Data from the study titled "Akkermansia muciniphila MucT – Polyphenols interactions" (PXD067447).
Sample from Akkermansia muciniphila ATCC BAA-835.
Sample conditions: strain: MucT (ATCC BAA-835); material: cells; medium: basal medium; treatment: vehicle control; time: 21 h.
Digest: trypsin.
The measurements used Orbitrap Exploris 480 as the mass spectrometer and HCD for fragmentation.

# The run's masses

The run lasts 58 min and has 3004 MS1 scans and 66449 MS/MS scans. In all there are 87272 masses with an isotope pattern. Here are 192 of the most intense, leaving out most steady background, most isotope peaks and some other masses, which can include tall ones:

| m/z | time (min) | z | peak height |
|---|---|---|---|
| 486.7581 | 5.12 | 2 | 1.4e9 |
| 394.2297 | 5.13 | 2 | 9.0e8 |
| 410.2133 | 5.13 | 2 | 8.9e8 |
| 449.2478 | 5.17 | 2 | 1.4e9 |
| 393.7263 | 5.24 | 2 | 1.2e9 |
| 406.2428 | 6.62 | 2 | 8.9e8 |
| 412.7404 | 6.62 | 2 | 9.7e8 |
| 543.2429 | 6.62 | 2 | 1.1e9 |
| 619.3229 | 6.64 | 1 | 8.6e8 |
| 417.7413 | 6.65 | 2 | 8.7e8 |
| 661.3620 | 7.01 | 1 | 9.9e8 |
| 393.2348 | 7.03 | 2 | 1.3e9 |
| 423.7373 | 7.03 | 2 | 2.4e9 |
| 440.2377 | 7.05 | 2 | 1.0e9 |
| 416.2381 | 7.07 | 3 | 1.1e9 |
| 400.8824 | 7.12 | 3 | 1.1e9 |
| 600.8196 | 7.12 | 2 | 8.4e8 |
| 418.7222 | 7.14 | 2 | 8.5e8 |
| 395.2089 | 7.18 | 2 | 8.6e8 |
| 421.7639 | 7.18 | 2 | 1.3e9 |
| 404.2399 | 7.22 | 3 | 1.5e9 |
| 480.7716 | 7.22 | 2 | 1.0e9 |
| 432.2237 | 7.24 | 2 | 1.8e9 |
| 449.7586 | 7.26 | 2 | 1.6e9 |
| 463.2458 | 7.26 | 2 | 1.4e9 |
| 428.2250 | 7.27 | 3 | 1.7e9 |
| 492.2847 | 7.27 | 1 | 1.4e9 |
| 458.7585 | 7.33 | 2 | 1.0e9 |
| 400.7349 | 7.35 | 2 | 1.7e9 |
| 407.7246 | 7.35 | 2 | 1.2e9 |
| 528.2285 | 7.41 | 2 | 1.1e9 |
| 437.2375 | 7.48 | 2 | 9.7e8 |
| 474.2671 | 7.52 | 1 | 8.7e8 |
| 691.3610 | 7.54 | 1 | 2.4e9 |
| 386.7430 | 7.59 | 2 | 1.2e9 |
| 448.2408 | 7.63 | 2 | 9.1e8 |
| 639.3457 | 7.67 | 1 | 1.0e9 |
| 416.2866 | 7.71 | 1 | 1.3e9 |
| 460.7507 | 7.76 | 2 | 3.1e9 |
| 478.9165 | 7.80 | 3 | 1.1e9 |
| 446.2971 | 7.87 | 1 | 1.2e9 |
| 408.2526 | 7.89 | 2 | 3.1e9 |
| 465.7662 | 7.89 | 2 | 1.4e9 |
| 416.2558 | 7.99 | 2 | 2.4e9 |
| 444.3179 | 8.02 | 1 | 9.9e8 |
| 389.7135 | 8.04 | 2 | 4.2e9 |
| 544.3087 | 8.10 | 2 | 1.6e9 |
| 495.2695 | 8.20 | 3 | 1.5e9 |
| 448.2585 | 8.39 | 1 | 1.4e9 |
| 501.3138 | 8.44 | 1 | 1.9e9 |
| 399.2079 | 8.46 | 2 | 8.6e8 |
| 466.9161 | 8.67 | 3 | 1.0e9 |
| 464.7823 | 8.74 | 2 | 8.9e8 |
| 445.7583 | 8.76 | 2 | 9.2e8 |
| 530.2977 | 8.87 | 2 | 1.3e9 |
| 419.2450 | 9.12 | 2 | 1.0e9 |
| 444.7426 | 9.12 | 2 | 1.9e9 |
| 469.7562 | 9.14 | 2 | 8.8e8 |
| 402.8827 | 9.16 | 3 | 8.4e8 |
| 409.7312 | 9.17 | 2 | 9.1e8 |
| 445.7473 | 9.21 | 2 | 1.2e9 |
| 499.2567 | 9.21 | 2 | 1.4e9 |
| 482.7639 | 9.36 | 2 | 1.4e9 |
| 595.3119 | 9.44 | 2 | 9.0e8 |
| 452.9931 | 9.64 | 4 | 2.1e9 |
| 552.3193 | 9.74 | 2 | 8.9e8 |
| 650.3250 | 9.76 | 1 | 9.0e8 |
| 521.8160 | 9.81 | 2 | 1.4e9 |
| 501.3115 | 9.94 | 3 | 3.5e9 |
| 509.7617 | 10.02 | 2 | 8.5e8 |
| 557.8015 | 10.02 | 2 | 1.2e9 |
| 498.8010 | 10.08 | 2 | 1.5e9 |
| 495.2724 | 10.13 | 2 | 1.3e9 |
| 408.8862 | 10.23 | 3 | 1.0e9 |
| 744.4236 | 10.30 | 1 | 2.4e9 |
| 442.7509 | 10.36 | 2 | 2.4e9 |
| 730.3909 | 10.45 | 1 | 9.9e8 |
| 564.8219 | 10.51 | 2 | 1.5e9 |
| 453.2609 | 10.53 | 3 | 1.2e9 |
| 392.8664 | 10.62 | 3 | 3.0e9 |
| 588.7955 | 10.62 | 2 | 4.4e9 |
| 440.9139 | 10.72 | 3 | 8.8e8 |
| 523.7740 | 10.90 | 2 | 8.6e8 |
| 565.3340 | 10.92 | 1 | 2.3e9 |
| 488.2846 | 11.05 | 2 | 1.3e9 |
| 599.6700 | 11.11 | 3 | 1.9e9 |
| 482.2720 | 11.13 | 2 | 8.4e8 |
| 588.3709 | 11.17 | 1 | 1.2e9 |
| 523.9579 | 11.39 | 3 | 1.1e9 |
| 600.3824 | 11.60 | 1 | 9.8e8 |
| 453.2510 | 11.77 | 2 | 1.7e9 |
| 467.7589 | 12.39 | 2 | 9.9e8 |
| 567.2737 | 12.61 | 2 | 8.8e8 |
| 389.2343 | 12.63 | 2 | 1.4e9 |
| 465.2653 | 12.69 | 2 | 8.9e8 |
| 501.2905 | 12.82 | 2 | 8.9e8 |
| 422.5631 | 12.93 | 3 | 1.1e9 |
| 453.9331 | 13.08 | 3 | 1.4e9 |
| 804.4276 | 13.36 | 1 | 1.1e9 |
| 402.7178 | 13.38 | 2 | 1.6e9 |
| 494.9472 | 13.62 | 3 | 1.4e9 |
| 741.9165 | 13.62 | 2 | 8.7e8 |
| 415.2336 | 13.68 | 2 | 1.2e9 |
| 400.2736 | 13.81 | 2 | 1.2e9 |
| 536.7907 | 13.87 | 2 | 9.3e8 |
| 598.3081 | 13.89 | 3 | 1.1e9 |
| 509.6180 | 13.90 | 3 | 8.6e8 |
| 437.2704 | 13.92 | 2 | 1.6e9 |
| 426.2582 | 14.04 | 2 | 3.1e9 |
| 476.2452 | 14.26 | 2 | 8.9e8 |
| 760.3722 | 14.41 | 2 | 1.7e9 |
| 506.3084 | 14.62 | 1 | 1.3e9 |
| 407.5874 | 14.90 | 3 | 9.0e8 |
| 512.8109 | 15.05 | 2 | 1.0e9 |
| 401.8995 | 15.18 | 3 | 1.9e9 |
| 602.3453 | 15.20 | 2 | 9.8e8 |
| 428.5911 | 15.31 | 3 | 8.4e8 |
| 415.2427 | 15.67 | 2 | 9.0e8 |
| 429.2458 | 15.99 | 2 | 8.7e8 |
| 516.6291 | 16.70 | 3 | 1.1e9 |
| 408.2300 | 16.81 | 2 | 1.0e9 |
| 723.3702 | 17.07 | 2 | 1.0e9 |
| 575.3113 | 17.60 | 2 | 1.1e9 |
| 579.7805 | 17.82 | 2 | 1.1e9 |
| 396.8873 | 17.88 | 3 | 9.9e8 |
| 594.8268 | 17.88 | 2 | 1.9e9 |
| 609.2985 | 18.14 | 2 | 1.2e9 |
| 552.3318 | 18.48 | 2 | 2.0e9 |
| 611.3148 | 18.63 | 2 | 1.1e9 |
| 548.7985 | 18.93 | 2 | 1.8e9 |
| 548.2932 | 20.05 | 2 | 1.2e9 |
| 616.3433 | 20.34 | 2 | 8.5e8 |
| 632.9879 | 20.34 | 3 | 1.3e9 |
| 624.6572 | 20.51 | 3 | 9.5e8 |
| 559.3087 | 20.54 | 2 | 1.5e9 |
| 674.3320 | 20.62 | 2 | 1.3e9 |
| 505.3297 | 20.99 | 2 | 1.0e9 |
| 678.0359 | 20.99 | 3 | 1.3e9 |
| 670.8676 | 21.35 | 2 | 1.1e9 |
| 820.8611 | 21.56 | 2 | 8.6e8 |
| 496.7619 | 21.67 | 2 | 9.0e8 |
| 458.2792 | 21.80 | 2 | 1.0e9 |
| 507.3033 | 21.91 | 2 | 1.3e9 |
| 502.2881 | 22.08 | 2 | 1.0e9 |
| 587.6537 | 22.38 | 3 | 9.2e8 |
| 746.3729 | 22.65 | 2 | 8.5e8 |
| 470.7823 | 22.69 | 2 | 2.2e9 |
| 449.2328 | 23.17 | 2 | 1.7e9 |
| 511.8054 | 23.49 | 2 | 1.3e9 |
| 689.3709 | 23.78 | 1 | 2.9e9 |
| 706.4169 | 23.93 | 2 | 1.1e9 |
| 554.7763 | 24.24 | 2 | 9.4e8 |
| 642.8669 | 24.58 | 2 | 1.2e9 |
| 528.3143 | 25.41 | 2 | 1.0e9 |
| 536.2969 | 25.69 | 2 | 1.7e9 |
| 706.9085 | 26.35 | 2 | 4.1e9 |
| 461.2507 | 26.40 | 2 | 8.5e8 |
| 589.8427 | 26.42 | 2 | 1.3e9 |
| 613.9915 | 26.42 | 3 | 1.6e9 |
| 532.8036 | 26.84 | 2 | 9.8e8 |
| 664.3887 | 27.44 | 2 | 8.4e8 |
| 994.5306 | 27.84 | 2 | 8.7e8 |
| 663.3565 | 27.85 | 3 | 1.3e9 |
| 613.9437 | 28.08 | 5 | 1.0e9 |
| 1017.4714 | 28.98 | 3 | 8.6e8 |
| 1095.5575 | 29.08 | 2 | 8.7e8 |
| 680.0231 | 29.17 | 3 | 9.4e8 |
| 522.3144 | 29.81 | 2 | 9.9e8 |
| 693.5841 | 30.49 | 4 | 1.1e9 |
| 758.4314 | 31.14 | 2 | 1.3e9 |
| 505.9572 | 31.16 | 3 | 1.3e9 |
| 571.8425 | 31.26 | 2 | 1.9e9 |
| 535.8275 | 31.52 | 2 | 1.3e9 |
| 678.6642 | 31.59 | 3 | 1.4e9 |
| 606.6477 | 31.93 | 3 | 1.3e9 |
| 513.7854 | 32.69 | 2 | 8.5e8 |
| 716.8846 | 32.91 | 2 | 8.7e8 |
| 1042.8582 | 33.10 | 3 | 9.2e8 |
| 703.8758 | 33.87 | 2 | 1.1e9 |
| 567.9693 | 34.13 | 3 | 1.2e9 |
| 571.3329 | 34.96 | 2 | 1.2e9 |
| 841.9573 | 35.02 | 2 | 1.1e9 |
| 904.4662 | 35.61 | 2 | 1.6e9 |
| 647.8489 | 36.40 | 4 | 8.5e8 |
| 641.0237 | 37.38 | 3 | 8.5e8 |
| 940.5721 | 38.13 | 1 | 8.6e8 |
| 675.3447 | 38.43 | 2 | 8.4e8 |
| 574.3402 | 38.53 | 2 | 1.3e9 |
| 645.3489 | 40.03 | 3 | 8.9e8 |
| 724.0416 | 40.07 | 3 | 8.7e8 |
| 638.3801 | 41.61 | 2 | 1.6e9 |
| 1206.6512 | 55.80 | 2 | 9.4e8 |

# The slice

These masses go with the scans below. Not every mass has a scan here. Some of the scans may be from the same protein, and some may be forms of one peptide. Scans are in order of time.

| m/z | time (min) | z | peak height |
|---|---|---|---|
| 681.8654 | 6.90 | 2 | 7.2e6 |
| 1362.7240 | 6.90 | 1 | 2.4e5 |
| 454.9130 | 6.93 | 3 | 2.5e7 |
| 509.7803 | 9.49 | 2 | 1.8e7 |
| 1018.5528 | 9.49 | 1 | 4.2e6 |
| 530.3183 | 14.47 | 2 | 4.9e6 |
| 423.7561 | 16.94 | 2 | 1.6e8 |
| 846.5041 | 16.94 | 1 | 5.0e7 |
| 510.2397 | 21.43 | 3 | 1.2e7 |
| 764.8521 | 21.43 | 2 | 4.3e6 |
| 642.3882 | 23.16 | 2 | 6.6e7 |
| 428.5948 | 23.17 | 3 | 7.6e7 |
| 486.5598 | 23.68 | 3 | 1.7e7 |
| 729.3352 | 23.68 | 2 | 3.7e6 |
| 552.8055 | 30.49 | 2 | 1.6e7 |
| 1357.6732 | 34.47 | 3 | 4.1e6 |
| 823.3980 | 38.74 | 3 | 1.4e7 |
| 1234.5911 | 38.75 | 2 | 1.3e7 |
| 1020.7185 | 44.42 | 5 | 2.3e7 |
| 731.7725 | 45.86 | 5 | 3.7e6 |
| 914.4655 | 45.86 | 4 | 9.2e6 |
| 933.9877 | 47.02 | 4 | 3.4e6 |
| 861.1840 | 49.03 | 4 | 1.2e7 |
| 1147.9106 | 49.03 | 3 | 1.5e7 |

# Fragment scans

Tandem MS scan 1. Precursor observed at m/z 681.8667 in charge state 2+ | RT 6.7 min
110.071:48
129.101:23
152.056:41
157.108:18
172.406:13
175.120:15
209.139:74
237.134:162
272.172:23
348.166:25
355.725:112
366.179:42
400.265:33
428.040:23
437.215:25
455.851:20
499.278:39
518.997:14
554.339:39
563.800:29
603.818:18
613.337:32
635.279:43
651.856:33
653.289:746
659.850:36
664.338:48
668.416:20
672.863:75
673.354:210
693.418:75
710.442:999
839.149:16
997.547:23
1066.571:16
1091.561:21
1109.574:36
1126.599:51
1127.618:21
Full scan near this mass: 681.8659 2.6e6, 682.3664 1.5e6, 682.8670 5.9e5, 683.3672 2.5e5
Ion assignments:
- y1, 175.12
- y2, 272.17
- y3, 400.27
- y6, 710.44
- y6 2+, 355.73
- y9, 997.55
- y9 2+, 499.28
- y10, 1126.60
- y10 2+, 563.80
- y11 2+, 613.34
- b2, 237.13
- b3, 366.18
- b4, 437.22
- b6, 653.29
- b10, 1091.56
- y1-H2O, 157.11
- y6-NH3, 693.42
- y10-NH3, 1109.57
- b3-H2O, 348.17
- b6-H2O, 635.28
- a2, 209.14
- precursor-H2O 2+, 672.86
- precursor-NH3 2+, 673.35
- imm H, 110.07
Possible peptides:
* HVEATDPGRKPR: very high, 99%
From: Phosphoglucomutase/phosphomannomutase alpha/beta/alpha domain I (Amuc_0155, B2ULV5)

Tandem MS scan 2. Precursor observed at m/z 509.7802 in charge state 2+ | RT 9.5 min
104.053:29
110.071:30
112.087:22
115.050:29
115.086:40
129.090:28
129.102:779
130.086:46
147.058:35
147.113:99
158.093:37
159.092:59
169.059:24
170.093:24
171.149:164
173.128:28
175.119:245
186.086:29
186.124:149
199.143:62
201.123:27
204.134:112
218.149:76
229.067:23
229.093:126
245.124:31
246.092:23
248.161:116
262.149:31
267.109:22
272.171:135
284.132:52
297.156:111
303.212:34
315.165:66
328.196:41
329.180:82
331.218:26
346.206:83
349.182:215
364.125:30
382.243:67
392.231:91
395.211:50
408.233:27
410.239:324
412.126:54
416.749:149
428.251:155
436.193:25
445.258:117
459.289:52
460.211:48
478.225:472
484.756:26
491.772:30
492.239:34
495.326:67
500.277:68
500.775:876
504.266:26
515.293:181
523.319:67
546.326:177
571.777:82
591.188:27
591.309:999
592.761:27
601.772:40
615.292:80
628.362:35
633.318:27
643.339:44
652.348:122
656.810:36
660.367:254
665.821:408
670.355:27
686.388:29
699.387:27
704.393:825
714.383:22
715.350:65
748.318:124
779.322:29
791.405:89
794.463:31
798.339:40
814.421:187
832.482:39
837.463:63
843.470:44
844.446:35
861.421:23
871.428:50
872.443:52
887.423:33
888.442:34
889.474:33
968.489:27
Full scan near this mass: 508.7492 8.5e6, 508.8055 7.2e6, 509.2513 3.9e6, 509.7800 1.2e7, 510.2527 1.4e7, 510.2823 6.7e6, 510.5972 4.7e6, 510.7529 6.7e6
Ion assignments:
- y1, 175.12
- y2, 262.15
- y3, 349.18
- y4, 478.23
- y5, 591.31
- y6, 704.39
- y7, 832.48
- y7 2+, 416.75
- y8 2+, 445.26
- b3, 315.17
- b4, 428.25
- b8, 844.45
- y1-NH3, 158.09
- y2-NH3, 245.12
- y4-H2O, 460.21
- y6-H2O, 686.39
- y7-NH3 2+, 408.23
- b2-H2O, 169.06
- b3-H2O, 297.16
- b4-H2O, 410.24
- b5-H2O, 523.32
- precursor-H2O 2+, 500.78
- int. GK, 186.12
- imm R-NH3, 112.09
Possible peptides:
* EGKLLESSR: very high, 99%
From: Phosphoglucomutase/phosphomannomutase alpha/beta/alpha domain I (Amuc_0155, B2ULV5)
Another precursor seems to contribute: GGNMNSIQAK, 2+, precursor 510.25. Ions: b2 115.05, y1 147.11, y2 218.15, b3 229.09, y3 346.21, y4 459.29, y5 546.33, y6 660.37, y7 791.41

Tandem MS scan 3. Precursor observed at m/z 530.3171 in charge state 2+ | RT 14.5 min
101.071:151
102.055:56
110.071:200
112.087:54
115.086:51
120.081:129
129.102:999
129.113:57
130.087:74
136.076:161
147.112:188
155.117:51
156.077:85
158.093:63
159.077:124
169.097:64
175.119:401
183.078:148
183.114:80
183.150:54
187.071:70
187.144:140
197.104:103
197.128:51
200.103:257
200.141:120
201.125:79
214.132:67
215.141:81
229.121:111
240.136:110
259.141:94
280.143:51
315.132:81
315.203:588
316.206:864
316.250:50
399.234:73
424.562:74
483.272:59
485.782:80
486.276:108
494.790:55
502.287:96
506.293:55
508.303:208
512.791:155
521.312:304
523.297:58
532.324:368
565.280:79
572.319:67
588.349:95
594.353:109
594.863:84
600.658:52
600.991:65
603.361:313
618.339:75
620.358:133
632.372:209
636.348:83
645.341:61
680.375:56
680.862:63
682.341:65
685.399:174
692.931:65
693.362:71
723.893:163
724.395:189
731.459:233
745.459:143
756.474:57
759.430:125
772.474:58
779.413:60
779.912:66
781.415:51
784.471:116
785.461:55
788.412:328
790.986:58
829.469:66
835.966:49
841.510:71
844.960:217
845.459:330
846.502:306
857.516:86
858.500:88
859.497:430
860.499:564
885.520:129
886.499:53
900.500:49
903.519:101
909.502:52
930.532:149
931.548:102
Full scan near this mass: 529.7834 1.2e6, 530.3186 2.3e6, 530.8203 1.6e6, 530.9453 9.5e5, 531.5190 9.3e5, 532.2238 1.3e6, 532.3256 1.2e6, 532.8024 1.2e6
Ion assignments:
- y1, 175.12
- y6, 632.37
- y7, 745.46
- y8, 846.50
- b2, 214.13
- b6, 572.32
- b7, 685.40
- b8, 784.47
- b9, 885.52
- y1-NH3, 158.09
- y2-NH3, 259.14
- y8-NH3, 829.47
- b2-NH3, 197.10
- a8, 756.47
- precursor-H2O 2+, 521.31
- imm R-NH3, 112.09
- imm R, 129.11
Possible peptides:
* GRTIGSIVTR: very high, 99%
From: Phosphoglucomutase/phosphomannomutase alpha/beta/alpha domain I (Amuc_0155, B2ULV5)
Another precursor seems to contribute: AQEKAPLFR, 2+, precursor 530.30. Ions: b2 200.10, y4 532.32, y5 603.36, y6 731.46, y7 860.50

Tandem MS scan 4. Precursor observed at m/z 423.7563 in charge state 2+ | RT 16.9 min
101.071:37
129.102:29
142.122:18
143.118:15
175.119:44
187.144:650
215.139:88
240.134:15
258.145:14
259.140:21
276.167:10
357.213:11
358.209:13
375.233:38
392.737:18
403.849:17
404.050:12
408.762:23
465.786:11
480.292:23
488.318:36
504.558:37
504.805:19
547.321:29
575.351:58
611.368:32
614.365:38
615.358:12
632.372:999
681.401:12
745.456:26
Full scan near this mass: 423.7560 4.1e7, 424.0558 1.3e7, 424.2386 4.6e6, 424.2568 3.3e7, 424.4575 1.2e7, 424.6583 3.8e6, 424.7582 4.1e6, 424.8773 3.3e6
Compared with scan 3, this peptide measures about 213.12 Da lighter. Shared peaks include scan 3's y1, y6 and y7.
Ion assignments:
- y1, 175.12
- y2, 276.17
- y3, 375.23
- y4, 488.32
- y5, 575.35
- y6, 632.37
- y7, 745.46
- b2, 215.14
- y2-NH3, 259.14
- y3-NH3, 358.21
- y6-H2O, 614.37
- a2, 187.14
- int. IGS-H2O, 240.13
- int. IGS, 258.15
- int. GSIV, 357.21
Possible peptides:
* TIGSIVTR: very high, 99%
From: Phosphoglucomutase/phosphomannomutase alpha/beta/alpha domain I (Amuc_0155, B2ULV5)

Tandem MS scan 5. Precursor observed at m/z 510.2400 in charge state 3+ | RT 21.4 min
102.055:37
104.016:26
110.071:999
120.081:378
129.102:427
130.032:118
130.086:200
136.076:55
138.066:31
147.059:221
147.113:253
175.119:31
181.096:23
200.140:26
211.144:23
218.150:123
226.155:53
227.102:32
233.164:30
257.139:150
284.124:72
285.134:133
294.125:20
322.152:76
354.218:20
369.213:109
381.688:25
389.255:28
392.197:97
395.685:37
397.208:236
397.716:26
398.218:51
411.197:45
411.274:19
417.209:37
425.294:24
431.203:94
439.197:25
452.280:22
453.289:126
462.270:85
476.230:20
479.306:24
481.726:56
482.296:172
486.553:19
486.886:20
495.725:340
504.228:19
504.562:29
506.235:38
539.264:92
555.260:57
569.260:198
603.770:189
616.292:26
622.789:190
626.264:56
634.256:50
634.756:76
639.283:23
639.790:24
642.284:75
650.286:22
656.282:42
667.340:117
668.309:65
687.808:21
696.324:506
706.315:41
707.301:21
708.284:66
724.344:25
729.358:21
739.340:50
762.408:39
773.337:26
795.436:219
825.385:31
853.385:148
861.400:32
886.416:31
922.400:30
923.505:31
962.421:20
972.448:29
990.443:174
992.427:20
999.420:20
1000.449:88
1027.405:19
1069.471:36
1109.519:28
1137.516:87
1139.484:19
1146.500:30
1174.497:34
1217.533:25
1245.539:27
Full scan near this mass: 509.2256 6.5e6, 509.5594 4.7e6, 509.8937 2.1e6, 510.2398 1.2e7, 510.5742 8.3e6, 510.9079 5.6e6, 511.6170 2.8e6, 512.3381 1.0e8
Ion assignments:
- y1, 147.11
- y2, 218.15
- y3, 392.20
- y4, 539.26
- y5, 668.31
- y6, 739.34
- y7, 886.42
- y10 2+, 622.79
- y11 2+, 696.32
- b2, 285.13
- b5 2+, 322.15
- b6 2+, 395.69
- b7, 861.40
- b7 2+, 431.20
- b8, 990.44
- b8 2+, 495.73
- b9, 1137.52
- b9 2+, 569.26
- b10 2+, 656.28
- y1-H2O, 129.10
- y1-NH3, 130.09
- y2-H2O, 200.14
- y11-NH3 2+, 687.81
- b5-NH3, 626.26
- b6-NH3, 773.34
- a2, 257.14
- a9, 1109.52
- precursor-NH3 3+, 504.56
- int. FSRD, 506.24
- imm E, 102.06
- imm H, 110.07
- imm F, 120.08
Possible peptides:
* HFSRDFAEFC[+71.0371]AK: high, 90%
From: Phosphoglucomutase/phosphomannomutase alpha/beta/alpha domain I (Amuc_0155, B2ULV5)

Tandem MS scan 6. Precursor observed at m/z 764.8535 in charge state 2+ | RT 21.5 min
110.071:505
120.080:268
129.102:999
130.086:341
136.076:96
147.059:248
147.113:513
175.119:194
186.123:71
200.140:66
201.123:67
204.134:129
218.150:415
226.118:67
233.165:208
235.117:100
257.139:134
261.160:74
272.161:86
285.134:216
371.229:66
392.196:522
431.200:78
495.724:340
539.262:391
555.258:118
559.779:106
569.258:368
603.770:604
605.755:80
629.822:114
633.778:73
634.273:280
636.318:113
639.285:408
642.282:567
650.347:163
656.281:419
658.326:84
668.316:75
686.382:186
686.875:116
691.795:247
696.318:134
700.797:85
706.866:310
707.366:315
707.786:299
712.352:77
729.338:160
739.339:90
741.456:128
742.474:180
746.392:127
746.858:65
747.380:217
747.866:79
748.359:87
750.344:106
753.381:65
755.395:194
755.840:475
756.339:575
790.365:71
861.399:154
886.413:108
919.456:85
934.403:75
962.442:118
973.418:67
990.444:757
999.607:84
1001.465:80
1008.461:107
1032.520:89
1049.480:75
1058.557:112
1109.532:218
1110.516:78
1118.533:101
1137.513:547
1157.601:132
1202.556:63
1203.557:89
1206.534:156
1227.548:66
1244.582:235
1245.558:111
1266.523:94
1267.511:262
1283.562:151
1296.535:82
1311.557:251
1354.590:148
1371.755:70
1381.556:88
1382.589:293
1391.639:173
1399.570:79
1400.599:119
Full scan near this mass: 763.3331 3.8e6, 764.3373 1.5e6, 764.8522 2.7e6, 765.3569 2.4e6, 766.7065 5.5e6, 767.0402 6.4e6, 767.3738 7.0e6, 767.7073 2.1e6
The same neutral mass as scan 5, in a different charge state and at about the same time. The peaks in common include scan 5's b10 2+, y1, y2, y3, y4, y6, y7 and y11 2+.
Ion assignments:
- y1, 147.11
- y2, 218.15
- y3, 392.20
- y4, 539.26
- y6, 739.34
- y7, 886.41
- y10, 1244.58
- y11, 1391.64
- y11 2+, 696.32
- b2, 285.13
- b6, 790.37
- b7, 861.40
- b7 2+, 431.20
- b8, 990.44
- b8 2+, 495.72
- b9, 1137.51
- b9 2+, 569.26
- b10, 1311.56
- b10 2+, 656.28
- b11, 1382.59
- b11 2+, 691.80
- y1-H2O, 129.10
- y1-NH3, 130.09
- y2-H2O, 200.14
- y2-NH3, 201.12
- y10-NH3, 1227.55
- b8-NH3, 973.42
- a2, 257.14
- a8, 962.44
- a10, 1283.56
- a11, 1354.59
- precursor-H2O 2+, 755.84
- precursor-NH3 2+, 756.34
- imm H, 110.07
- imm F, 120.08
Possible peptides:
* HFSRDFAEFC[+71.0371]AK: high, 90%
From: Phosphoglucomutase/phosphomannomutase alpha/beta/alpha domain I (Amuc_0155, B2ULV5)

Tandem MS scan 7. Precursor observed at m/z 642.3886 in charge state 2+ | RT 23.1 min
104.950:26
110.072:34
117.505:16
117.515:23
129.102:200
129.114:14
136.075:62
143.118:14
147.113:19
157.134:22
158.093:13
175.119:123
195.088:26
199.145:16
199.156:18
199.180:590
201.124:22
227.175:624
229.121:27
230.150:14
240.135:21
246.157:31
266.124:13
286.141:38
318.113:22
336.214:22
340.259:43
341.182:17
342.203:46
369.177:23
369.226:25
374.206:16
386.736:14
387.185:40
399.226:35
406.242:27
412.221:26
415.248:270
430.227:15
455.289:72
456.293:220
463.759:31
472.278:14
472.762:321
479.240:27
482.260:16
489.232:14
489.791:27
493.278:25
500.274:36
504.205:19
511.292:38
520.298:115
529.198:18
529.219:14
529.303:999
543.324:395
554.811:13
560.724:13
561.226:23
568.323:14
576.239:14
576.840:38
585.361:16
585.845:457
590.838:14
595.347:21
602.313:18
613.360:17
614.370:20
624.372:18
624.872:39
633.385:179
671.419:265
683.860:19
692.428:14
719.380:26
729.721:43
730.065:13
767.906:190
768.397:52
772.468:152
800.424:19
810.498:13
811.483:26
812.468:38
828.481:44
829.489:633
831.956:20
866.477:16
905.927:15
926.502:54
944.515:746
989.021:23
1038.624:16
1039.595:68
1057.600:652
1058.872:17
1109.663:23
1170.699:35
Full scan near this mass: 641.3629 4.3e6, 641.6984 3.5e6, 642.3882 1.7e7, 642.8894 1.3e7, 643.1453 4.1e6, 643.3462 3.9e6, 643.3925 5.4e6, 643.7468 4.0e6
Ion assignments:
- y1, 175.12
- y2, 246.16
- y4, 456.29
- y5, 543.32
- y6, 671.42
- y6 2+, 336.21
- y7, 772.47
- y7 2+, 386.74
- y8, 829.49
- y8 2+, 415.25
- y9, 944.52
- y9 2+, 472.76
- y10, 1057.60
- y10 2+, 529.30
- y11 2+, 585.85
- b2, 227.18
- b3, 340.26
- b4, 455.29
- b6, 613.36
- b8, 828.48
- b10, 1038.62
- b11, 1109.66
- y1-NH3, 158.09
- y8-H2O, 811.48
- y8-NH3, 812.47
- y8-H2O 2+, 406.24
- y9-H2O, 926.50
- y9-H2O 2+, 463.76
- y10-H2O, 1039.60
- y10-H2O 2+, 520.30
- y11-H2O 2+, 576.84
- b6-H2O, 595.35
- a2, 199.18
- a6, 585.36
- precursor-H2O 2+, 633.39
- int. TK, 230.15
- int. LDG, 286.14
- int. LLD, 342.20
- int. GTKS, 374.21
- int. LDGT, 387.19
- int. LLDG, 399.23
- imm R, 129.11
Possible peptides:
* LLLDGTKSPIAR: very high, 99%
From: Phosphoglucomutase/phosphomannomutase alpha/beta/alpha domain I (Amuc_0155, B2ULV5)

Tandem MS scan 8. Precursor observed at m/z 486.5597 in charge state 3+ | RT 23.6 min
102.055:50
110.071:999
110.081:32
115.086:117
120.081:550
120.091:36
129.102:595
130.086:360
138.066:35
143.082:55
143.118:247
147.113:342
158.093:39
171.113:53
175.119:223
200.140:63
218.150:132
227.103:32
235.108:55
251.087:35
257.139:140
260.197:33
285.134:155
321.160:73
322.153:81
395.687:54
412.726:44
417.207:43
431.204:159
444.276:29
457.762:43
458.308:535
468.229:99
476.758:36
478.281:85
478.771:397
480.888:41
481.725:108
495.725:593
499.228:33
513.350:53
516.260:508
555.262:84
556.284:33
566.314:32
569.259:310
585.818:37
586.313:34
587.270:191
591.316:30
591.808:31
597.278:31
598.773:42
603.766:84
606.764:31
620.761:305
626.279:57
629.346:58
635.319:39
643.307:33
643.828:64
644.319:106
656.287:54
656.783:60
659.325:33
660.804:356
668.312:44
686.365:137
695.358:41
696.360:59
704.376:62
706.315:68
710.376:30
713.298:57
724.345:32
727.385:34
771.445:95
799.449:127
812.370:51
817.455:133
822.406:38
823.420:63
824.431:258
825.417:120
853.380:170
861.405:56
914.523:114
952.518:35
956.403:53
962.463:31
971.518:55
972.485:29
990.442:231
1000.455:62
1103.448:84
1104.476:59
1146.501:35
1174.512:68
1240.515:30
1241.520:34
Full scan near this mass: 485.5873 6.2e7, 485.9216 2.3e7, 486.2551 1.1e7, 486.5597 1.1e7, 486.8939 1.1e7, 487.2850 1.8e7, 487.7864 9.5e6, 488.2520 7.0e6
Against scan 6, this peptide measures about 71.04 Da lighter. Shared peaks include scan 6's b2, b7, b7 2+, b8, b8 2+, b9 2+, y1 and y2. Moved by the same mass, divided by the ion's charge: that scan's b10 to 1240.52, b10 2+ to 620.76, b11 2+ to 656.29, y3 to 321.16, y4 to 468.23.
Ion assignments:
- y1, 147.11
- y2, 218.15
- y3, 321.16
- y4, 468.23
- y5, 597.28
- y6, 668.31
- y10 2+, 587.27
- y11 2+, 660.80
- b2, 285.13
- b5, 643.31
- b5 2+, 322.15
- b6 2+, 395.69
- b7, 861.41
- b7 2+, 431.20
- b8, 990.44
- b8 2+, 495.73
- b9 2+, 569.26
- b10, 1240.52
- b10 2+, 620.76
- b11 2+, 656.29
- y1-H2O, 129.10
- y1-NH3, 130.09
- y2-H2O, 200.14
- b5-NH3, 626.28
- a2, 257.14
- precursor-NH3 3+, 480.89
- int. FS, 235.11
- int. FC, 251.09
- imm E, 102.06
- imm H, 110.07
- imm F, 120.08
- b11 2+ isotope, 656.78
- b10 isotope, 1241.52
Possible peptides:
* HFSRDFAEFCAK: very high, 99%
From: Phosphoglucomutase/phosphomannomutase alpha/beta/alpha domain I (Amuc_0155, B2ULV5)
Another precursor seems to contribute: RLMDLGIR, 2+, precursor 487.28. Ions: y1 175.12, y4 458.31, b4 516.26, b5 629.35, b6 686.37, y6 704.38, b7 799.45, y7 817.46

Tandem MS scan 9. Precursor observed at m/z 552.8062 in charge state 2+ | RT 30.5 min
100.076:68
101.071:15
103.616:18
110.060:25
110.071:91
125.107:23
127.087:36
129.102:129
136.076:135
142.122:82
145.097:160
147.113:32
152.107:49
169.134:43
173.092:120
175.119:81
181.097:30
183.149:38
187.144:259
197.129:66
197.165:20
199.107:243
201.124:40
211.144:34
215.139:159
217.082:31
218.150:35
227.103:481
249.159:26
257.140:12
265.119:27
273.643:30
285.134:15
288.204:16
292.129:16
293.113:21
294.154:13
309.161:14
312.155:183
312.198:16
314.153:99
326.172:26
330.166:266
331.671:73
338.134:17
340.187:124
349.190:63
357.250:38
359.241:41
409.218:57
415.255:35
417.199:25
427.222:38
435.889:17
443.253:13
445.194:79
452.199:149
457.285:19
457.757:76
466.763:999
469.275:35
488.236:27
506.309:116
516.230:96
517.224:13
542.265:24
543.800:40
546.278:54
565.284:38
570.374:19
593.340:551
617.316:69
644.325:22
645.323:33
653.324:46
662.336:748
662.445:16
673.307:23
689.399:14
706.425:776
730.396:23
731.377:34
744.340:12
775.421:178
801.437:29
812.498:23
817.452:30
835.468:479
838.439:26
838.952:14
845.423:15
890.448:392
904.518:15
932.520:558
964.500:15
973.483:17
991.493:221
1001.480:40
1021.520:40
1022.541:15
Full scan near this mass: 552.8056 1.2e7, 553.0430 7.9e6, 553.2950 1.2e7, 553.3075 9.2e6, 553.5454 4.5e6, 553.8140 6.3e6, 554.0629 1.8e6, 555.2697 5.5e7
Ion assignments:
- y1, 175.12
- y2, 288.20
- y3, 359.24
- y4, 506.31
- y5, 593.34
- y6, 706.43
- y7, 835.47
- y8, 932.52
- y8 2+, 466.76
- b2, 173.09
- y6-NH3, 689.40
- y7-H2O, 817.45
- y8-H2O 2+, 457.76
- a2, 145.10
- precursor-H2O 2+, 543.80
- int. TP-H2O, 181.10
- int. TP, 199.11
- int. IS, 201.12
- int. PE, 227.10
- int. PEI, 340.19
- int. PEIS, 427.22
- int. PEISFA, 645.32
Possible peptides:
* ATPEISFAIR: very high, 99%
From: Phosphoglucomutase/phosphomannomutase alpha/beta/alpha domain I (Amuc_0155, B2ULV5)
Another precursor seems to contribute: LTDLPICMAK, 2+, precursor 552.79. Ions: y1 147.11, b2 215.14, y2 218.15, b3 330.17, y3 349.19, b4 443.25, y4 452.20, y5 565.28, y6 662.34, y7 775.42, y8 890.45, y9 991.49

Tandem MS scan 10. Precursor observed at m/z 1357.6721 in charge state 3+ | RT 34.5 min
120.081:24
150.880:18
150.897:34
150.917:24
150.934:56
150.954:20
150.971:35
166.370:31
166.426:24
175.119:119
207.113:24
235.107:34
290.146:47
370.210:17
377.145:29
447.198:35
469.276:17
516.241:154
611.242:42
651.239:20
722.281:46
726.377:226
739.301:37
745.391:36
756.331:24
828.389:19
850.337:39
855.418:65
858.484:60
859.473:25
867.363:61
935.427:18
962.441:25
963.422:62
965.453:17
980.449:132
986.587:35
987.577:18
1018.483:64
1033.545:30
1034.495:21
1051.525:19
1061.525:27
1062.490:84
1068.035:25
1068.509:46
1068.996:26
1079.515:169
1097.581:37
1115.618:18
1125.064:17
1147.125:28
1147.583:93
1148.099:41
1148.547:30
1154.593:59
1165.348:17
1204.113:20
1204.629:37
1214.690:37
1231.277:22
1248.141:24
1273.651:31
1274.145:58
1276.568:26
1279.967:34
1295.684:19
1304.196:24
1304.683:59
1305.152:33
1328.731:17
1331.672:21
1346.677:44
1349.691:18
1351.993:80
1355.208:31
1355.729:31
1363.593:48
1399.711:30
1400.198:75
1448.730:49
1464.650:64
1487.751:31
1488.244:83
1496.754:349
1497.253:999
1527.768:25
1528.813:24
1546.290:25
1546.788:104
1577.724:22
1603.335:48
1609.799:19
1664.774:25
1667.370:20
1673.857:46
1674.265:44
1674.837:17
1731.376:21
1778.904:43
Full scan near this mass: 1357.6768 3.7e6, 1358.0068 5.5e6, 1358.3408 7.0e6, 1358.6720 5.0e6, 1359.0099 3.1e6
Ion assignments:
- y1, 175.12
- y2, 290.15
- y4, 516.24
- y6, 726.38
- y7, 855.42
- y8, 1018.48
- y10, 1276.57
- y11, 1363.59
- y12, 1464.65
- y13, 1577.72
- y14, 1664.77
- y22 2+, 1273.65
- y24 2+, 1399.71
- y26 2+, 1496.75
- y27 2+, 1546.29
- b2, 235.11
- b5, 611.24
- b7, 739.30
- b8, 867.36
- b9, 980.45
- b10, 1079.52
- b20 2+, 1097.58
- b21 2+, 1147.13
- b22 2+, 1204.11
- b24 2+, 1304.20
- y26-H2O 2+, 1487.75
- y26-NH3 2+, 1488.24
- b6-NH3, 651.24
- b7-NH3, 722.28
- b8-NH3, 850.34
- b9-H2O, 962.44
- b9-NH3, 963.42
- b10-H2O, 1061.53
- b10-NH3, 1062.49
- b24-NH3 2+, 1295.68
- a2, 207.11
- a10, 1051.53
- precursor-NH3 3+, 1351.99
- int. GAQL, 370.21
- int. FND, 377.15
- int. PPHD, 447.20
- imm F, 120.08
- y22 2+ isotope, 1274.15
- y26 2+ isotope, 1497.25
Possible peptides:
* AYFNDGAQLVPPHDKAVIKEVNSLTSEEYEPLPEDR: very high, 99%
From: Phosphoglucomutase/phosphomannomutase alpha/beta/alpha domain I (Amuc_0155, B2ULV5)

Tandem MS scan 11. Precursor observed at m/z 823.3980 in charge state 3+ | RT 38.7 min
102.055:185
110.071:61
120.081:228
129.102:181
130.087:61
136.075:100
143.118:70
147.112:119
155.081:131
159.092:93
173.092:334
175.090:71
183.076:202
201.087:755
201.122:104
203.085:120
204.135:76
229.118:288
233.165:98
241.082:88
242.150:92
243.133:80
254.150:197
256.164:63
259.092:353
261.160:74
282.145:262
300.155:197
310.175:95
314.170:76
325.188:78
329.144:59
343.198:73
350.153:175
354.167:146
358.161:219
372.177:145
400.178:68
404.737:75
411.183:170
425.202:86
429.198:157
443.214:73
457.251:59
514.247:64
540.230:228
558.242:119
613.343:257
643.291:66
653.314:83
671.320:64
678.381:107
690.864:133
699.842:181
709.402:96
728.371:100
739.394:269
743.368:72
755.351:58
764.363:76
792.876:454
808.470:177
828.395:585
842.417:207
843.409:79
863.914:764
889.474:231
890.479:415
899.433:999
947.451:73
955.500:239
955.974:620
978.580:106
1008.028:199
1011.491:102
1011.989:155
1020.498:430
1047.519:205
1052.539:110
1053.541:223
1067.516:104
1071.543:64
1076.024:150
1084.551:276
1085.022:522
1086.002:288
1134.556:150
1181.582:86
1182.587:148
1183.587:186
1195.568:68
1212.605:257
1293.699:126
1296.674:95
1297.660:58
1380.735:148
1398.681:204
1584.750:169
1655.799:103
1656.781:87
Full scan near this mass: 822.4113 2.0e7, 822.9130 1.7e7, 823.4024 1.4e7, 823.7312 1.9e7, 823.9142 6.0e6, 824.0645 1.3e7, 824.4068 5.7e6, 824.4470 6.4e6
Ion assignments:
- y1, 147.11
- y2, 310.18
- y3, 457.25
- y4, 613.34
- y5, 728.37
- y6, 842.42
- y7, 955.50
- y8, 1084.55
- y9, 1212.61
- y10, 1398.68
- y10 2+, 699.84
- y11 2+, 764.36
- y12, 1584.75
- y12 2+, 792.88
- y13, 1655.80
- y13 2+, 828.40
- y14 2+, 863.91
- y15 2+, 899.43
- y16 2+, 955.97
- y17 2+, 1020.50
- y18 2+, 1085.02
- y19 2+, 1134.56
- b2, 201.09
- b3, 300.16
- b4, 429.20
- b5, 558.24
- b6, 671.32
- y1-H2O, 129.10
- y1-NH3, 130.09
- y8-NH3, 1067.52
- y9-NH3, 1195.57
- y11-H2O 2+, 755.35
- y16-NH3 2+, 947.45
- y17-H2O 2+, 1011.49
- y17-NH3 2+, 1011.99
- y18-H2O 2+, 1076.02
- b2-H2O, 183.08
- b3-H2O, 282.15
- b4-H2O, 411.18
- b5-H2O, 540.23
- b6-H2O, 653.31
- a1, 102.06
- a2, 173.09
- int. VE-CO, 201.12
- int. VE, 229.12
- int. EE-H2O, 241.08
- int. EL, 243.13
- int. LAA, 256.16
- int. EE, 259.09
- int. ELA, 314.17
- int. AAGE, 329.14
- int. EEL-H2O, 354.17
- int. VEE, 358.16
- int. EEL, 372.18
- int. EELA, 443.21
- imm F, 120.08
- imm Y, 136.08
- imm W, 159.09
Possible peptides:
* EAVEELAAAGEWQELNDRFYK: very high, 99%
From: Phosphoglucomutase/phosphomannomutase alpha/beta/alpha domain I (Amuc_0155, B2ULV5)
Another precursor seems to contribute: AMFLEYPNPYTLGK, 2+, precursor 822.41. Ions: b2 203.09, y2 204.14, b3 350.15, y6 678.38, y8 889.47, y9 1052.54, y10 1181.58

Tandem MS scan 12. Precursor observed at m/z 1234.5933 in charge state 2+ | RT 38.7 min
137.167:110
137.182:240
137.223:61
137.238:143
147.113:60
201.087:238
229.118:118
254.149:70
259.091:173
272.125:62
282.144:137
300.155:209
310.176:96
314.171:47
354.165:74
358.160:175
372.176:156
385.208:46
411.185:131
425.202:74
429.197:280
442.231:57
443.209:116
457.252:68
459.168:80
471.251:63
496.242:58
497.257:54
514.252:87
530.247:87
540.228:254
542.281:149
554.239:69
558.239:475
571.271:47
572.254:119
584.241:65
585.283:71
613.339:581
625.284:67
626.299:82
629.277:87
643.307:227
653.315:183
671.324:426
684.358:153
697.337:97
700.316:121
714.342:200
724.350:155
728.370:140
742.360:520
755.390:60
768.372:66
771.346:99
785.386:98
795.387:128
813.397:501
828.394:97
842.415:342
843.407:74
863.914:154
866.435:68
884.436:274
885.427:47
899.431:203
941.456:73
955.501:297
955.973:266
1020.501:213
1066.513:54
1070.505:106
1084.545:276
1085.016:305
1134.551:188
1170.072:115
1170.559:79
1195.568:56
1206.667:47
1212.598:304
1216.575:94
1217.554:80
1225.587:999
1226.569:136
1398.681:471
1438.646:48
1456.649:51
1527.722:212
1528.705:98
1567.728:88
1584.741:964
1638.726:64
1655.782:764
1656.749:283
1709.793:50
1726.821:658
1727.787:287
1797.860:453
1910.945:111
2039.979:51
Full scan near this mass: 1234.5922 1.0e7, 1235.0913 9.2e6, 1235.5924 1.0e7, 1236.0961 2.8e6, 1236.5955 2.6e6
The same neutral mass as scan 11, in a different charge state and at about the same time. Shared peaks include that scan's y13, y13 2+, y14 2+, y15 2+, y16 2+, y17 2+, y18 2+ and y19 2+.
Ion assignments:
- y1, 147.11
- y2, 310.18
- y5, 728.37
- y6, 842.42
- y7, 955.50
- y8, 1084.55
- y9, 1212.60
- y10, 1398.68
- y11, 1527.72
- y12, 1584.74
- y13, 1655.78
- y13 2+, 828.39
- y14, 1726.82
- y14 2+, 863.91
- y15, 1797.86
- y15 2+, 899.43
- y16, 1910.95
- y16 2+, 955.97
- y17, 2039.98
- y17 2+, 1020.50
- y18 2+, 1085.02
- y19 2+, 1134.55
- y20 2+, 1170.07
- b2, 201.09
- b3, 300.16
- b4, 429.20
- b5, 558.24
- b6, 671.32
- b7, 742.36
- b8, 813.40
- b9, 884.44
- b10, 941.46
- b11, 1070.51
- y9-NH3, 1195.57
- y12-NH3, 1567.73
- y14-NH3, 1709.79
- b3-H2O, 282.14
- b4-H2O, 411.19
- b5-H2O, 540.23
- b6-H2O, 653.32
- b7-H2O, 724.35
- b8-H2O, 795.39
- a5, 530.25
- precursor-H2O 2+, 1225.59
- int. VE, 229.12
- int. EE, 259.09
- int. ELA, 314.17
- int. EEL-H2O, 354.17
- int. VEE, 358.16
- int. EEL, 372.18
- int. ELAA, 385.21
Possible peptides:
* EAVEELAAAGEWQELNDRFYK: very high, 99%
From: Phosphoglucomutase/phosphomannomutase alpha/beta/alpha domain I (Amuc_0155, B2ULV5)

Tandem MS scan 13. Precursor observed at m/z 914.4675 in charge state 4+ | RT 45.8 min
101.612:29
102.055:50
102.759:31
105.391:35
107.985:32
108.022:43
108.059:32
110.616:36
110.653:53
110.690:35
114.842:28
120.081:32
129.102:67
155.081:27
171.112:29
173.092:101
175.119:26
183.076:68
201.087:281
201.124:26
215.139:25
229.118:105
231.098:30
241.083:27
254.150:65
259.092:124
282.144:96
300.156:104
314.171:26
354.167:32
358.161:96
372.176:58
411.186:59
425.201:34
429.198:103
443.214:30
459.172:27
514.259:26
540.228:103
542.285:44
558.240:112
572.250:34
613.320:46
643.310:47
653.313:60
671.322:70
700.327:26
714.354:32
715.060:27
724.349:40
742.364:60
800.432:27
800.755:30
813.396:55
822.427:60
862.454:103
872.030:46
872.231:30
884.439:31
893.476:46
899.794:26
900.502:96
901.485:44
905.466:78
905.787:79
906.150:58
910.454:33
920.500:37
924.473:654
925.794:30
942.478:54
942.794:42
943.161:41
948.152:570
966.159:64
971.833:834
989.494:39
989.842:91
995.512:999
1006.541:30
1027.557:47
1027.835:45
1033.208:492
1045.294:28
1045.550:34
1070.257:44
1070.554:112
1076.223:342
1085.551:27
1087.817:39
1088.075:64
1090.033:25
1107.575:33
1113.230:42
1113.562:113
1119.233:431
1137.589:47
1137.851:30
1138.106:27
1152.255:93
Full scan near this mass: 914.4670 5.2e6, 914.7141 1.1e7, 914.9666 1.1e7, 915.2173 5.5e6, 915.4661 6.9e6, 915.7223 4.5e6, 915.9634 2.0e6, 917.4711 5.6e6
Compared with scan 11, this peptide measures about 1186.67 Da heavier. Shared peaks include scan 11's b2, b3, b4, b5 and b6.
Ion assignments:
- y1, 175.12
- y9, 920.50
- y16 2+, 900.50
- y21 3+, 800.43
- y22 3+, 862.45
- y23 3+, 905.47
- y24 3+, 924.47
- y25 3+, 948.15
- y26 3+, 971.83
- y27 3+, 995.51
- y28 3+, 1033.21
- y29 3+, 1076.22
- y30 3+, 1119.23
- y31 3+, 1152.26
- b2, 201.09
- b3, 300.16
- b4, 429.20
- b5, 558.24
- b6, 671.32
- b7, 742.36
- b8, 813.40
- b9, 884.44
- y2-NH3 2+, 108.06
- b2-H2O, 183.08
- b3-H2O, 282.14
- b4-H2O, 411.19
- b5-H2O, 540.23
- b6-H2O, 653.31
- b7-H2O, 724.35
- a1, 102.06
- a2, 173.09
- int. AV, 171.11
- int. VE-CO, 201.12
- int. TL, 215.14
- int. VE, 229.12
- int. EE-CO, 231.10
- int. EE-H2O, 241.08
- int. EE, 259.09
- int. ELA, 314.17
- int. EEL-H2O, 354.17
- int. VEE, 358.16
- int. EEL, 372.18
- int. EELA, 443.21
- imm F, 120.08
Possible peptides:
* EAVEELAAAGEWQELNDRFYKTLAFGTGGLRGR: high, 90%
From: Phosphoglucomutase/phosphomannomutase alpha/beta/alpha domain I (Amuc_0155, B2ULV5)

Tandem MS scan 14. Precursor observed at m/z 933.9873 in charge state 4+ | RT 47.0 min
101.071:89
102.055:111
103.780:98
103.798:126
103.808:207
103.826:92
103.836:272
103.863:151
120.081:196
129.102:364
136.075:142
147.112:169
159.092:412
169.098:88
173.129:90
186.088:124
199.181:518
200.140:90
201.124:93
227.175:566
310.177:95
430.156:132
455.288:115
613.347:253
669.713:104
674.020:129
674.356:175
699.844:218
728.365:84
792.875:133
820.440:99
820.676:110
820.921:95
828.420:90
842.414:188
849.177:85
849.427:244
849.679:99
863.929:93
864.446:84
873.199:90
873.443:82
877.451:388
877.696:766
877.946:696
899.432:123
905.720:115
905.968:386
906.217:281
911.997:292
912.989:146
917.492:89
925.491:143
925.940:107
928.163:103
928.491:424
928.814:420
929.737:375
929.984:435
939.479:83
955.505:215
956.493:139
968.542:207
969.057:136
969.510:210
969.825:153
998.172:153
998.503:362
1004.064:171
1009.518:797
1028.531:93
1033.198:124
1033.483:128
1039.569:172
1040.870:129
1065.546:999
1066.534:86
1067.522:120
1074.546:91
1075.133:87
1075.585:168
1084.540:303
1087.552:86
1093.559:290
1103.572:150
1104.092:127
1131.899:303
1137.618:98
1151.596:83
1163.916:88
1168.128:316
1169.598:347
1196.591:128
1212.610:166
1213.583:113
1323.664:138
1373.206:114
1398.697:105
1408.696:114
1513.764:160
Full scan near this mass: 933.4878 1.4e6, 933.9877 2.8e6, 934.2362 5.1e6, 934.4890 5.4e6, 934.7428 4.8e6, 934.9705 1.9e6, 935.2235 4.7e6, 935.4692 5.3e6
Against scan 11, this peptide measures about 1264.75 Da heavier. The peaks in common include scan 11's y7, y8, y9, y10, y10 2+, y12 2+, y14 2+ and y15 2+.
Ion assignments:
- y1, 147.11
- y2, 310.18
- y5, 728.37
- y6, 842.41
- y7, 955.51
- y8, 1084.54
- y9, 1212.61
- y10, 1398.70
- y10 2+, 699.84
- y12 2+, 792.88
- y14 2+, 863.93
- y15 2+, 899.43
- y26 3+, 998.17
- y28 3+, 1074.55
- y29 3+, 1093.56
- y30 3+, 1131.90
- y30 4+, 849.18
- y31 3+, 1169.60
- y32 4+, 905.72
- b2, 227.18
- b4, 455.29
- b6, 613.35
- b17 2+, 912.00
- b18 2+, 968.54
- b19 2+, 1004.06
- b19 3+, 669.71
- b20 2+, 1039.57
- b23 2+, 1168.13
- b29 3+, 1040.87
- y1-H2O, 129.10
- y8-H2O, 1066.53
- y8-NH3, 1067.52
- a2, 199.18
- precursor-NH3 4+, 929.74
- imm Q, 101.07
- imm E, 102.06
- imm F, 120.08
- imm Y, 136.08
- imm W, 159.09
- y30 4+ isotope, 849.43
- y30 4+ 2nd isotope, 849.68
- y32 4+ isotope, 905.97
- y32 4+ 2nd isotope, 906.22
- precursor-NH3 4+ isotope, 929.98
- y26 3+ isotope, 998.50
Possible peptides:
* LLLDGTKSPIAREAVEELAAAGEWQELNDRFYK: very high, 99%
From: Phosphoglucomutase/phosphomannomutase alpha/beta/alpha domain I (Amuc_0155, B2ULV5)

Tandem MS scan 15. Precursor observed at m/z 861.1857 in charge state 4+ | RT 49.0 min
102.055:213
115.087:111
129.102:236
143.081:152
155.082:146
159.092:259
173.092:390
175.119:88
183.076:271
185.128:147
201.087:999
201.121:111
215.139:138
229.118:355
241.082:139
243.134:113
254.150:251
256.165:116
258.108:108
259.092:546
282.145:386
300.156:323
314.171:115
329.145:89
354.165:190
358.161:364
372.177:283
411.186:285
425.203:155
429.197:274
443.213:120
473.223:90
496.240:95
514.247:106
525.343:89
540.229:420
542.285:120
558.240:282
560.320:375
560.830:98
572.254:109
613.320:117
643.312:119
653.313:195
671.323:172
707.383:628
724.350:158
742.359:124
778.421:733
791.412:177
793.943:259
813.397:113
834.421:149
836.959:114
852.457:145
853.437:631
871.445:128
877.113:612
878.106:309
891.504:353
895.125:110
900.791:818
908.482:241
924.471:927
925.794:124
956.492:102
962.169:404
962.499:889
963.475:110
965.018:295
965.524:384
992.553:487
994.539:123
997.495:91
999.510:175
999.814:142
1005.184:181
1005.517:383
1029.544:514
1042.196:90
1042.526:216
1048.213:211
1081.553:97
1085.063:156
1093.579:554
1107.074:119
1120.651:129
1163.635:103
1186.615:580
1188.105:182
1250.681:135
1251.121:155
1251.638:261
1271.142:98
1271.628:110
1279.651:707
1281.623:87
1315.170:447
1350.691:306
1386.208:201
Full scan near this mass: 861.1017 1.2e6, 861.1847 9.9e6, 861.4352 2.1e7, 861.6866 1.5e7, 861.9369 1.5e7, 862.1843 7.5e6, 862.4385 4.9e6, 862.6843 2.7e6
Against scan 13, this peptide measures about 213.13 Da lighter. The peaks in common include scan 13's b2, b3, b4, b5, b6, b7, b8 and y1. Moved by the same mass, divided by the ion's charge: scan 13's y9 to 707.38 (y7 here), y16 2+ to 793.94 (y14 2+ here), y22 3+ to 791.41 (y20 3+ here), y23 3+ to 834.42 (y21 3+ here), y24 3+ to 853.44 (y22 3+ here).
Ion assignments:
- y1, 175.12
- y6, 560.32
- y7, 707.38
- y8, 778.42
- y9, 891.50
- y10, 992.55
- y11, 1120.65
- y11 2+, 560.83
- y14 2+, 793.94
- y16 2+, 908.48
- y17 2+, 965.02
- y18 2+, 1029.54
- y19 2+, 1093.58
- y20 2+, 1186.62
- y20 3+, 791.41
- y21 2+, 1251.12
- y21 3+, 834.42
- y22 2+, 1279.65
- y22 3+, 853.44
- y23 2+, 1315.17
- y23 3+, 877.11
- y24 2+, 1350.69
- y24 3+, 900.79
- y25 2+, 1386.21
- y25 3+, 924.47
- y26 3+, 962.17
- y27 3+, 1005.18
- b2, 201.09
- b3, 300.16
- b4, 429.20
- b5, 558.24
- b6, 671.32
- b7, 742.36
- b8, 813.40
- y17-NH3 2+, 956.49
- y19-NH3 2+, 1085.06
- y22-NH3 2+, 1271.14
- b2-H2O, 183.08
- b3-H2O, 282.15
- b4-H2O, 411.19
- b5-H2O, 540.23
- b6-H2O, 653.31
- b7-H2O, 724.35
- a1, 102.06
- a2, 173.09
- int. AA-CO, 115.09
- int. AA, 143.08
- int. LA, 185.13
- int. TL, 215.14
- int. VE, 229.12
- int. EE-H2O, 241.08
- int. EL, 243.13
- int. LAA, 256.17
- int. QE, 258.11
- int. EE, 259.09
- int. ELA, 314.17
- int. AAGE, 329.15
- int. EEL-H2O, 354.17
- int. VEE, 358.16
- int. EEL, 372.18
- int. EELA, 443.21
- imm W, 159.09
- y26 3+ isotope, 962.50
- y17 2+ isotope, 965.52
- y27 3+ isotope, 1005.52
Possible peptides:
* EAVEELAAAGEWQELNDRFYKTLAFGTGGLR: very high, 99%
From: Phosphoglucomutase/phosphomannomutase alpha/beta/alpha domain I (Amuc_0155, B2ULV5)

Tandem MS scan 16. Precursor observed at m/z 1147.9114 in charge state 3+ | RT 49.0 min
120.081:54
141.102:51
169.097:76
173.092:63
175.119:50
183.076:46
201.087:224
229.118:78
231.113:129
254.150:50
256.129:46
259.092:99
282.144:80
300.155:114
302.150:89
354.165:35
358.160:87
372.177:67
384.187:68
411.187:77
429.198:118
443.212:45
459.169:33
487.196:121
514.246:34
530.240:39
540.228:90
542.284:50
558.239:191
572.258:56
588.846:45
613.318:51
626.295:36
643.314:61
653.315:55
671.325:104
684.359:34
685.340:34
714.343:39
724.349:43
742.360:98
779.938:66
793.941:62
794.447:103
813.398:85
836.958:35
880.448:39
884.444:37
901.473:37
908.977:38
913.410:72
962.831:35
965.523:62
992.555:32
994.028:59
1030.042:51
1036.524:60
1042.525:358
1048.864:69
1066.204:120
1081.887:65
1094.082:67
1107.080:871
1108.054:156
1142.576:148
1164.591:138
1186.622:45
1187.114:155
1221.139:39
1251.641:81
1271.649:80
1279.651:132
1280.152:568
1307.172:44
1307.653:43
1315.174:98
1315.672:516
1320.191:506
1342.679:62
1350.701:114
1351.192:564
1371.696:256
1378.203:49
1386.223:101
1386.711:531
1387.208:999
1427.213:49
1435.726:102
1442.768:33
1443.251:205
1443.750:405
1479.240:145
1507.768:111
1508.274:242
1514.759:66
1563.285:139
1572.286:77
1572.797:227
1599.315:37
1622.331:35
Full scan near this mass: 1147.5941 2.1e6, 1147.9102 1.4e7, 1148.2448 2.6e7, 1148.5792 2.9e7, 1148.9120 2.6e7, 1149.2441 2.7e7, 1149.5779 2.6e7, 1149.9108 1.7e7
The same neutral mass as scan 15, at another charge and at about the same time. Shared peaks include that scan's y1, y10, y14 2+, y20 2+, y22 2+, y23 2+, y24 2+ and y25 2+.
Ion assignments:
- y1, 175.12
- y10, 992.56
- y14 2+, 793.94
- y20 2+, 1186.62
- y22 2+, 1279.65
- y23 2+, 1315.17
- y24 2+, 1350.70
- y25 2+, 1386.22
- y26 2+, 1442.77
- b2, 201.09
- b3, 300.16
- b4, 429.20
- b5, 558.24
- b6, 671.33
- b7, 742.36
- b8, 813.40
- b9, 884.44
- y28-NH3 2+, 1563.29
- b2-H2O, 183.08
- b3-H2O, 282.14
- b4-H2O, 411.19
- b5-H2O, 540.23
- b6-H2O, 653.32
- b7-H2O, 724.35
- a2, 173.09
- imm F, 120.08
- y14 2+ isotope, 794.45
Possible peptides:
* EAVEELAAAGEWQELNDRFYKTLAFGTGGLR: high, 90%
From: Phosphoglucomutase/phosphomannomutase alpha/beta/alpha domain I (Amuc_0155, B2ULV5)

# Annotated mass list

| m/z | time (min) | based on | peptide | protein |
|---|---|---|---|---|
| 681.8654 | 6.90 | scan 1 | HVEATDPGRKPR | Phosphoglucomutase/phosphomannomutase alpha/beta/alpha domain I (B2ULV5) |
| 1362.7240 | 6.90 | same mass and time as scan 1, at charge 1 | HVEATDPGRKPR | Phosphoglucomutase/phosphomannomutase alpha/beta/alpha domain I (B2ULV5) |
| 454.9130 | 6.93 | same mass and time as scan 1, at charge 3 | HVEATDPGRKPR | Phosphoglucomutase/phosphomannomutase alpha/beta/alpha domain I (B2ULV5) |
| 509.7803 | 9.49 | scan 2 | EGKLLESSR | Phosphoglucomutase/phosphomannomutase alpha/beta/alpha domain I (B2ULV5) |
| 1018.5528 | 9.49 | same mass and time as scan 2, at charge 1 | EGKLLESSR | Phosphoglucomutase/phosphomannomutase alpha/beta/alpha domain I (B2ULV5) |
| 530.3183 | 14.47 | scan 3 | GRTIGSIVTR | Phosphoglucomutase/phosphomannomutase alpha/beta/alpha domain I (B2ULV5) |
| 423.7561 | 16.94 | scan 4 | TIGSIVTR | Phosphoglucomutase/phosphomannomutase alpha/beta/alpha domain I (B2ULV5) |
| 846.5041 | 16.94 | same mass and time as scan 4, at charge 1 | TIGSIVTR | Phosphoglucomutase/phosphomannomutase alpha/beta/alpha domain I (B2ULV5) |
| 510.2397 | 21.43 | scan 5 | HFSRDFAEFC[+71.0371]AK | Phosphoglucomutase/phosphomannomutase alpha/beta/alpha domain I (B2ULV5) |
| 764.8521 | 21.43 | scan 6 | HFSRDFAEFC[+71.0371]AK | Phosphoglucomutase/phosphomannomutase alpha/beta/alpha domain I (B2ULV5) |
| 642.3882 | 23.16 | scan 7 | LLLDGTKSPIAR | Phosphoglucomutase/phosphomannomutase alpha/beta/alpha domain I (B2ULV5) |
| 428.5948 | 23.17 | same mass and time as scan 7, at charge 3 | LLLDGTKSPIAR | Phosphoglucomutase/phosphomannomutase alpha/beta/alpha domain I (B2ULV5) |
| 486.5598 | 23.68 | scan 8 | HFSRDFAEFCAK | Phosphoglucomutase/phosphomannomutase alpha/beta/alpha domain I (B2ULV5) |
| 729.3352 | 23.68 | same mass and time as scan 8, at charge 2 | HFSRDFAEFCAK | Phosphoglucomutase/phosphomannomutase alpha/beta/alpha domain I (B2ULV5) |
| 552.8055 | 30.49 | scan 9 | ATPEISFAIR | Phosphoglucomutase/phosphomannomutase alpha/beta/alpha domain I (B2ULV5) |
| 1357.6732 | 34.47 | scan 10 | AYFNDGAQLVPPHDKAVIKEVNSLTSEEYEPLPEDR | Phosphoglucomutase/phosphomannomutase alpha/beta/alpha domain I (B2ULV5) |
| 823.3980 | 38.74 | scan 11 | EAVEELAAAGEWQELNDRFYK | Phosphoglucomutase/phosphomannomutase alpha/beta/alpha domain I (B2ULV5) |
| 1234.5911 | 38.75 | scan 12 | EAVEELAAAGEWQELNDRFYK | Phosphoglucomutase/phosphomannomutase alpha/beta/alpha domain I (B2ULV5) |
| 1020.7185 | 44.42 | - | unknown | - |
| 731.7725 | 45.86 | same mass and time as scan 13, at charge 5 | EAVEELAAAGEWQELNDRFYKTLAFGTGGLRGR | Phosphoglucomutase/phosphomannomutase alpha/beta/alpha domain I (B2ULV5) |
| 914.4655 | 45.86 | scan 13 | EAVEELAAAGEWQELNDRFYKTLAFGTGGLRGR | Phosphoglucomutase/phosphomannomutase alpha/beta/alpha domain I (B2ULV5) |
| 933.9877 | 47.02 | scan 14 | LLLDGTKSPIAREAVEELAAAGEWQELNDRFYK | Phosphoglucomutase/phosphomannomutase alpha/beta/alpha domain I (B2ULV5) |
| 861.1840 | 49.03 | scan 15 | EAVEELAAAGEWQELNDRFYKTLAFGTGGLR | Phosphoglucomutase/phosphomannomutase alpha/beta/alpha domain I (B2ULV5) |
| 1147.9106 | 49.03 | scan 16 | EAVEELAAAGEWQELNDRFYKTLAFGTGGLR | Phosphoglucomutase/phosphomannomutase alpha/beta/alpha domain I (B2ULV5) |

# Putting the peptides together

- Scans 1, 2, 3, 4, 5, 6, 7, 8, 9, 10, 11, 12, 13, 14, 15 and 16: 12 peptides of Phosphoglucomutase/phosphomannomutase alpha/beta/alpha domain I (Amuc_0155, B2ULV5). These scans cover residues 21-29, 34-86, 127-138, 147-158, 175-184 and 208-243 of its 651 residues.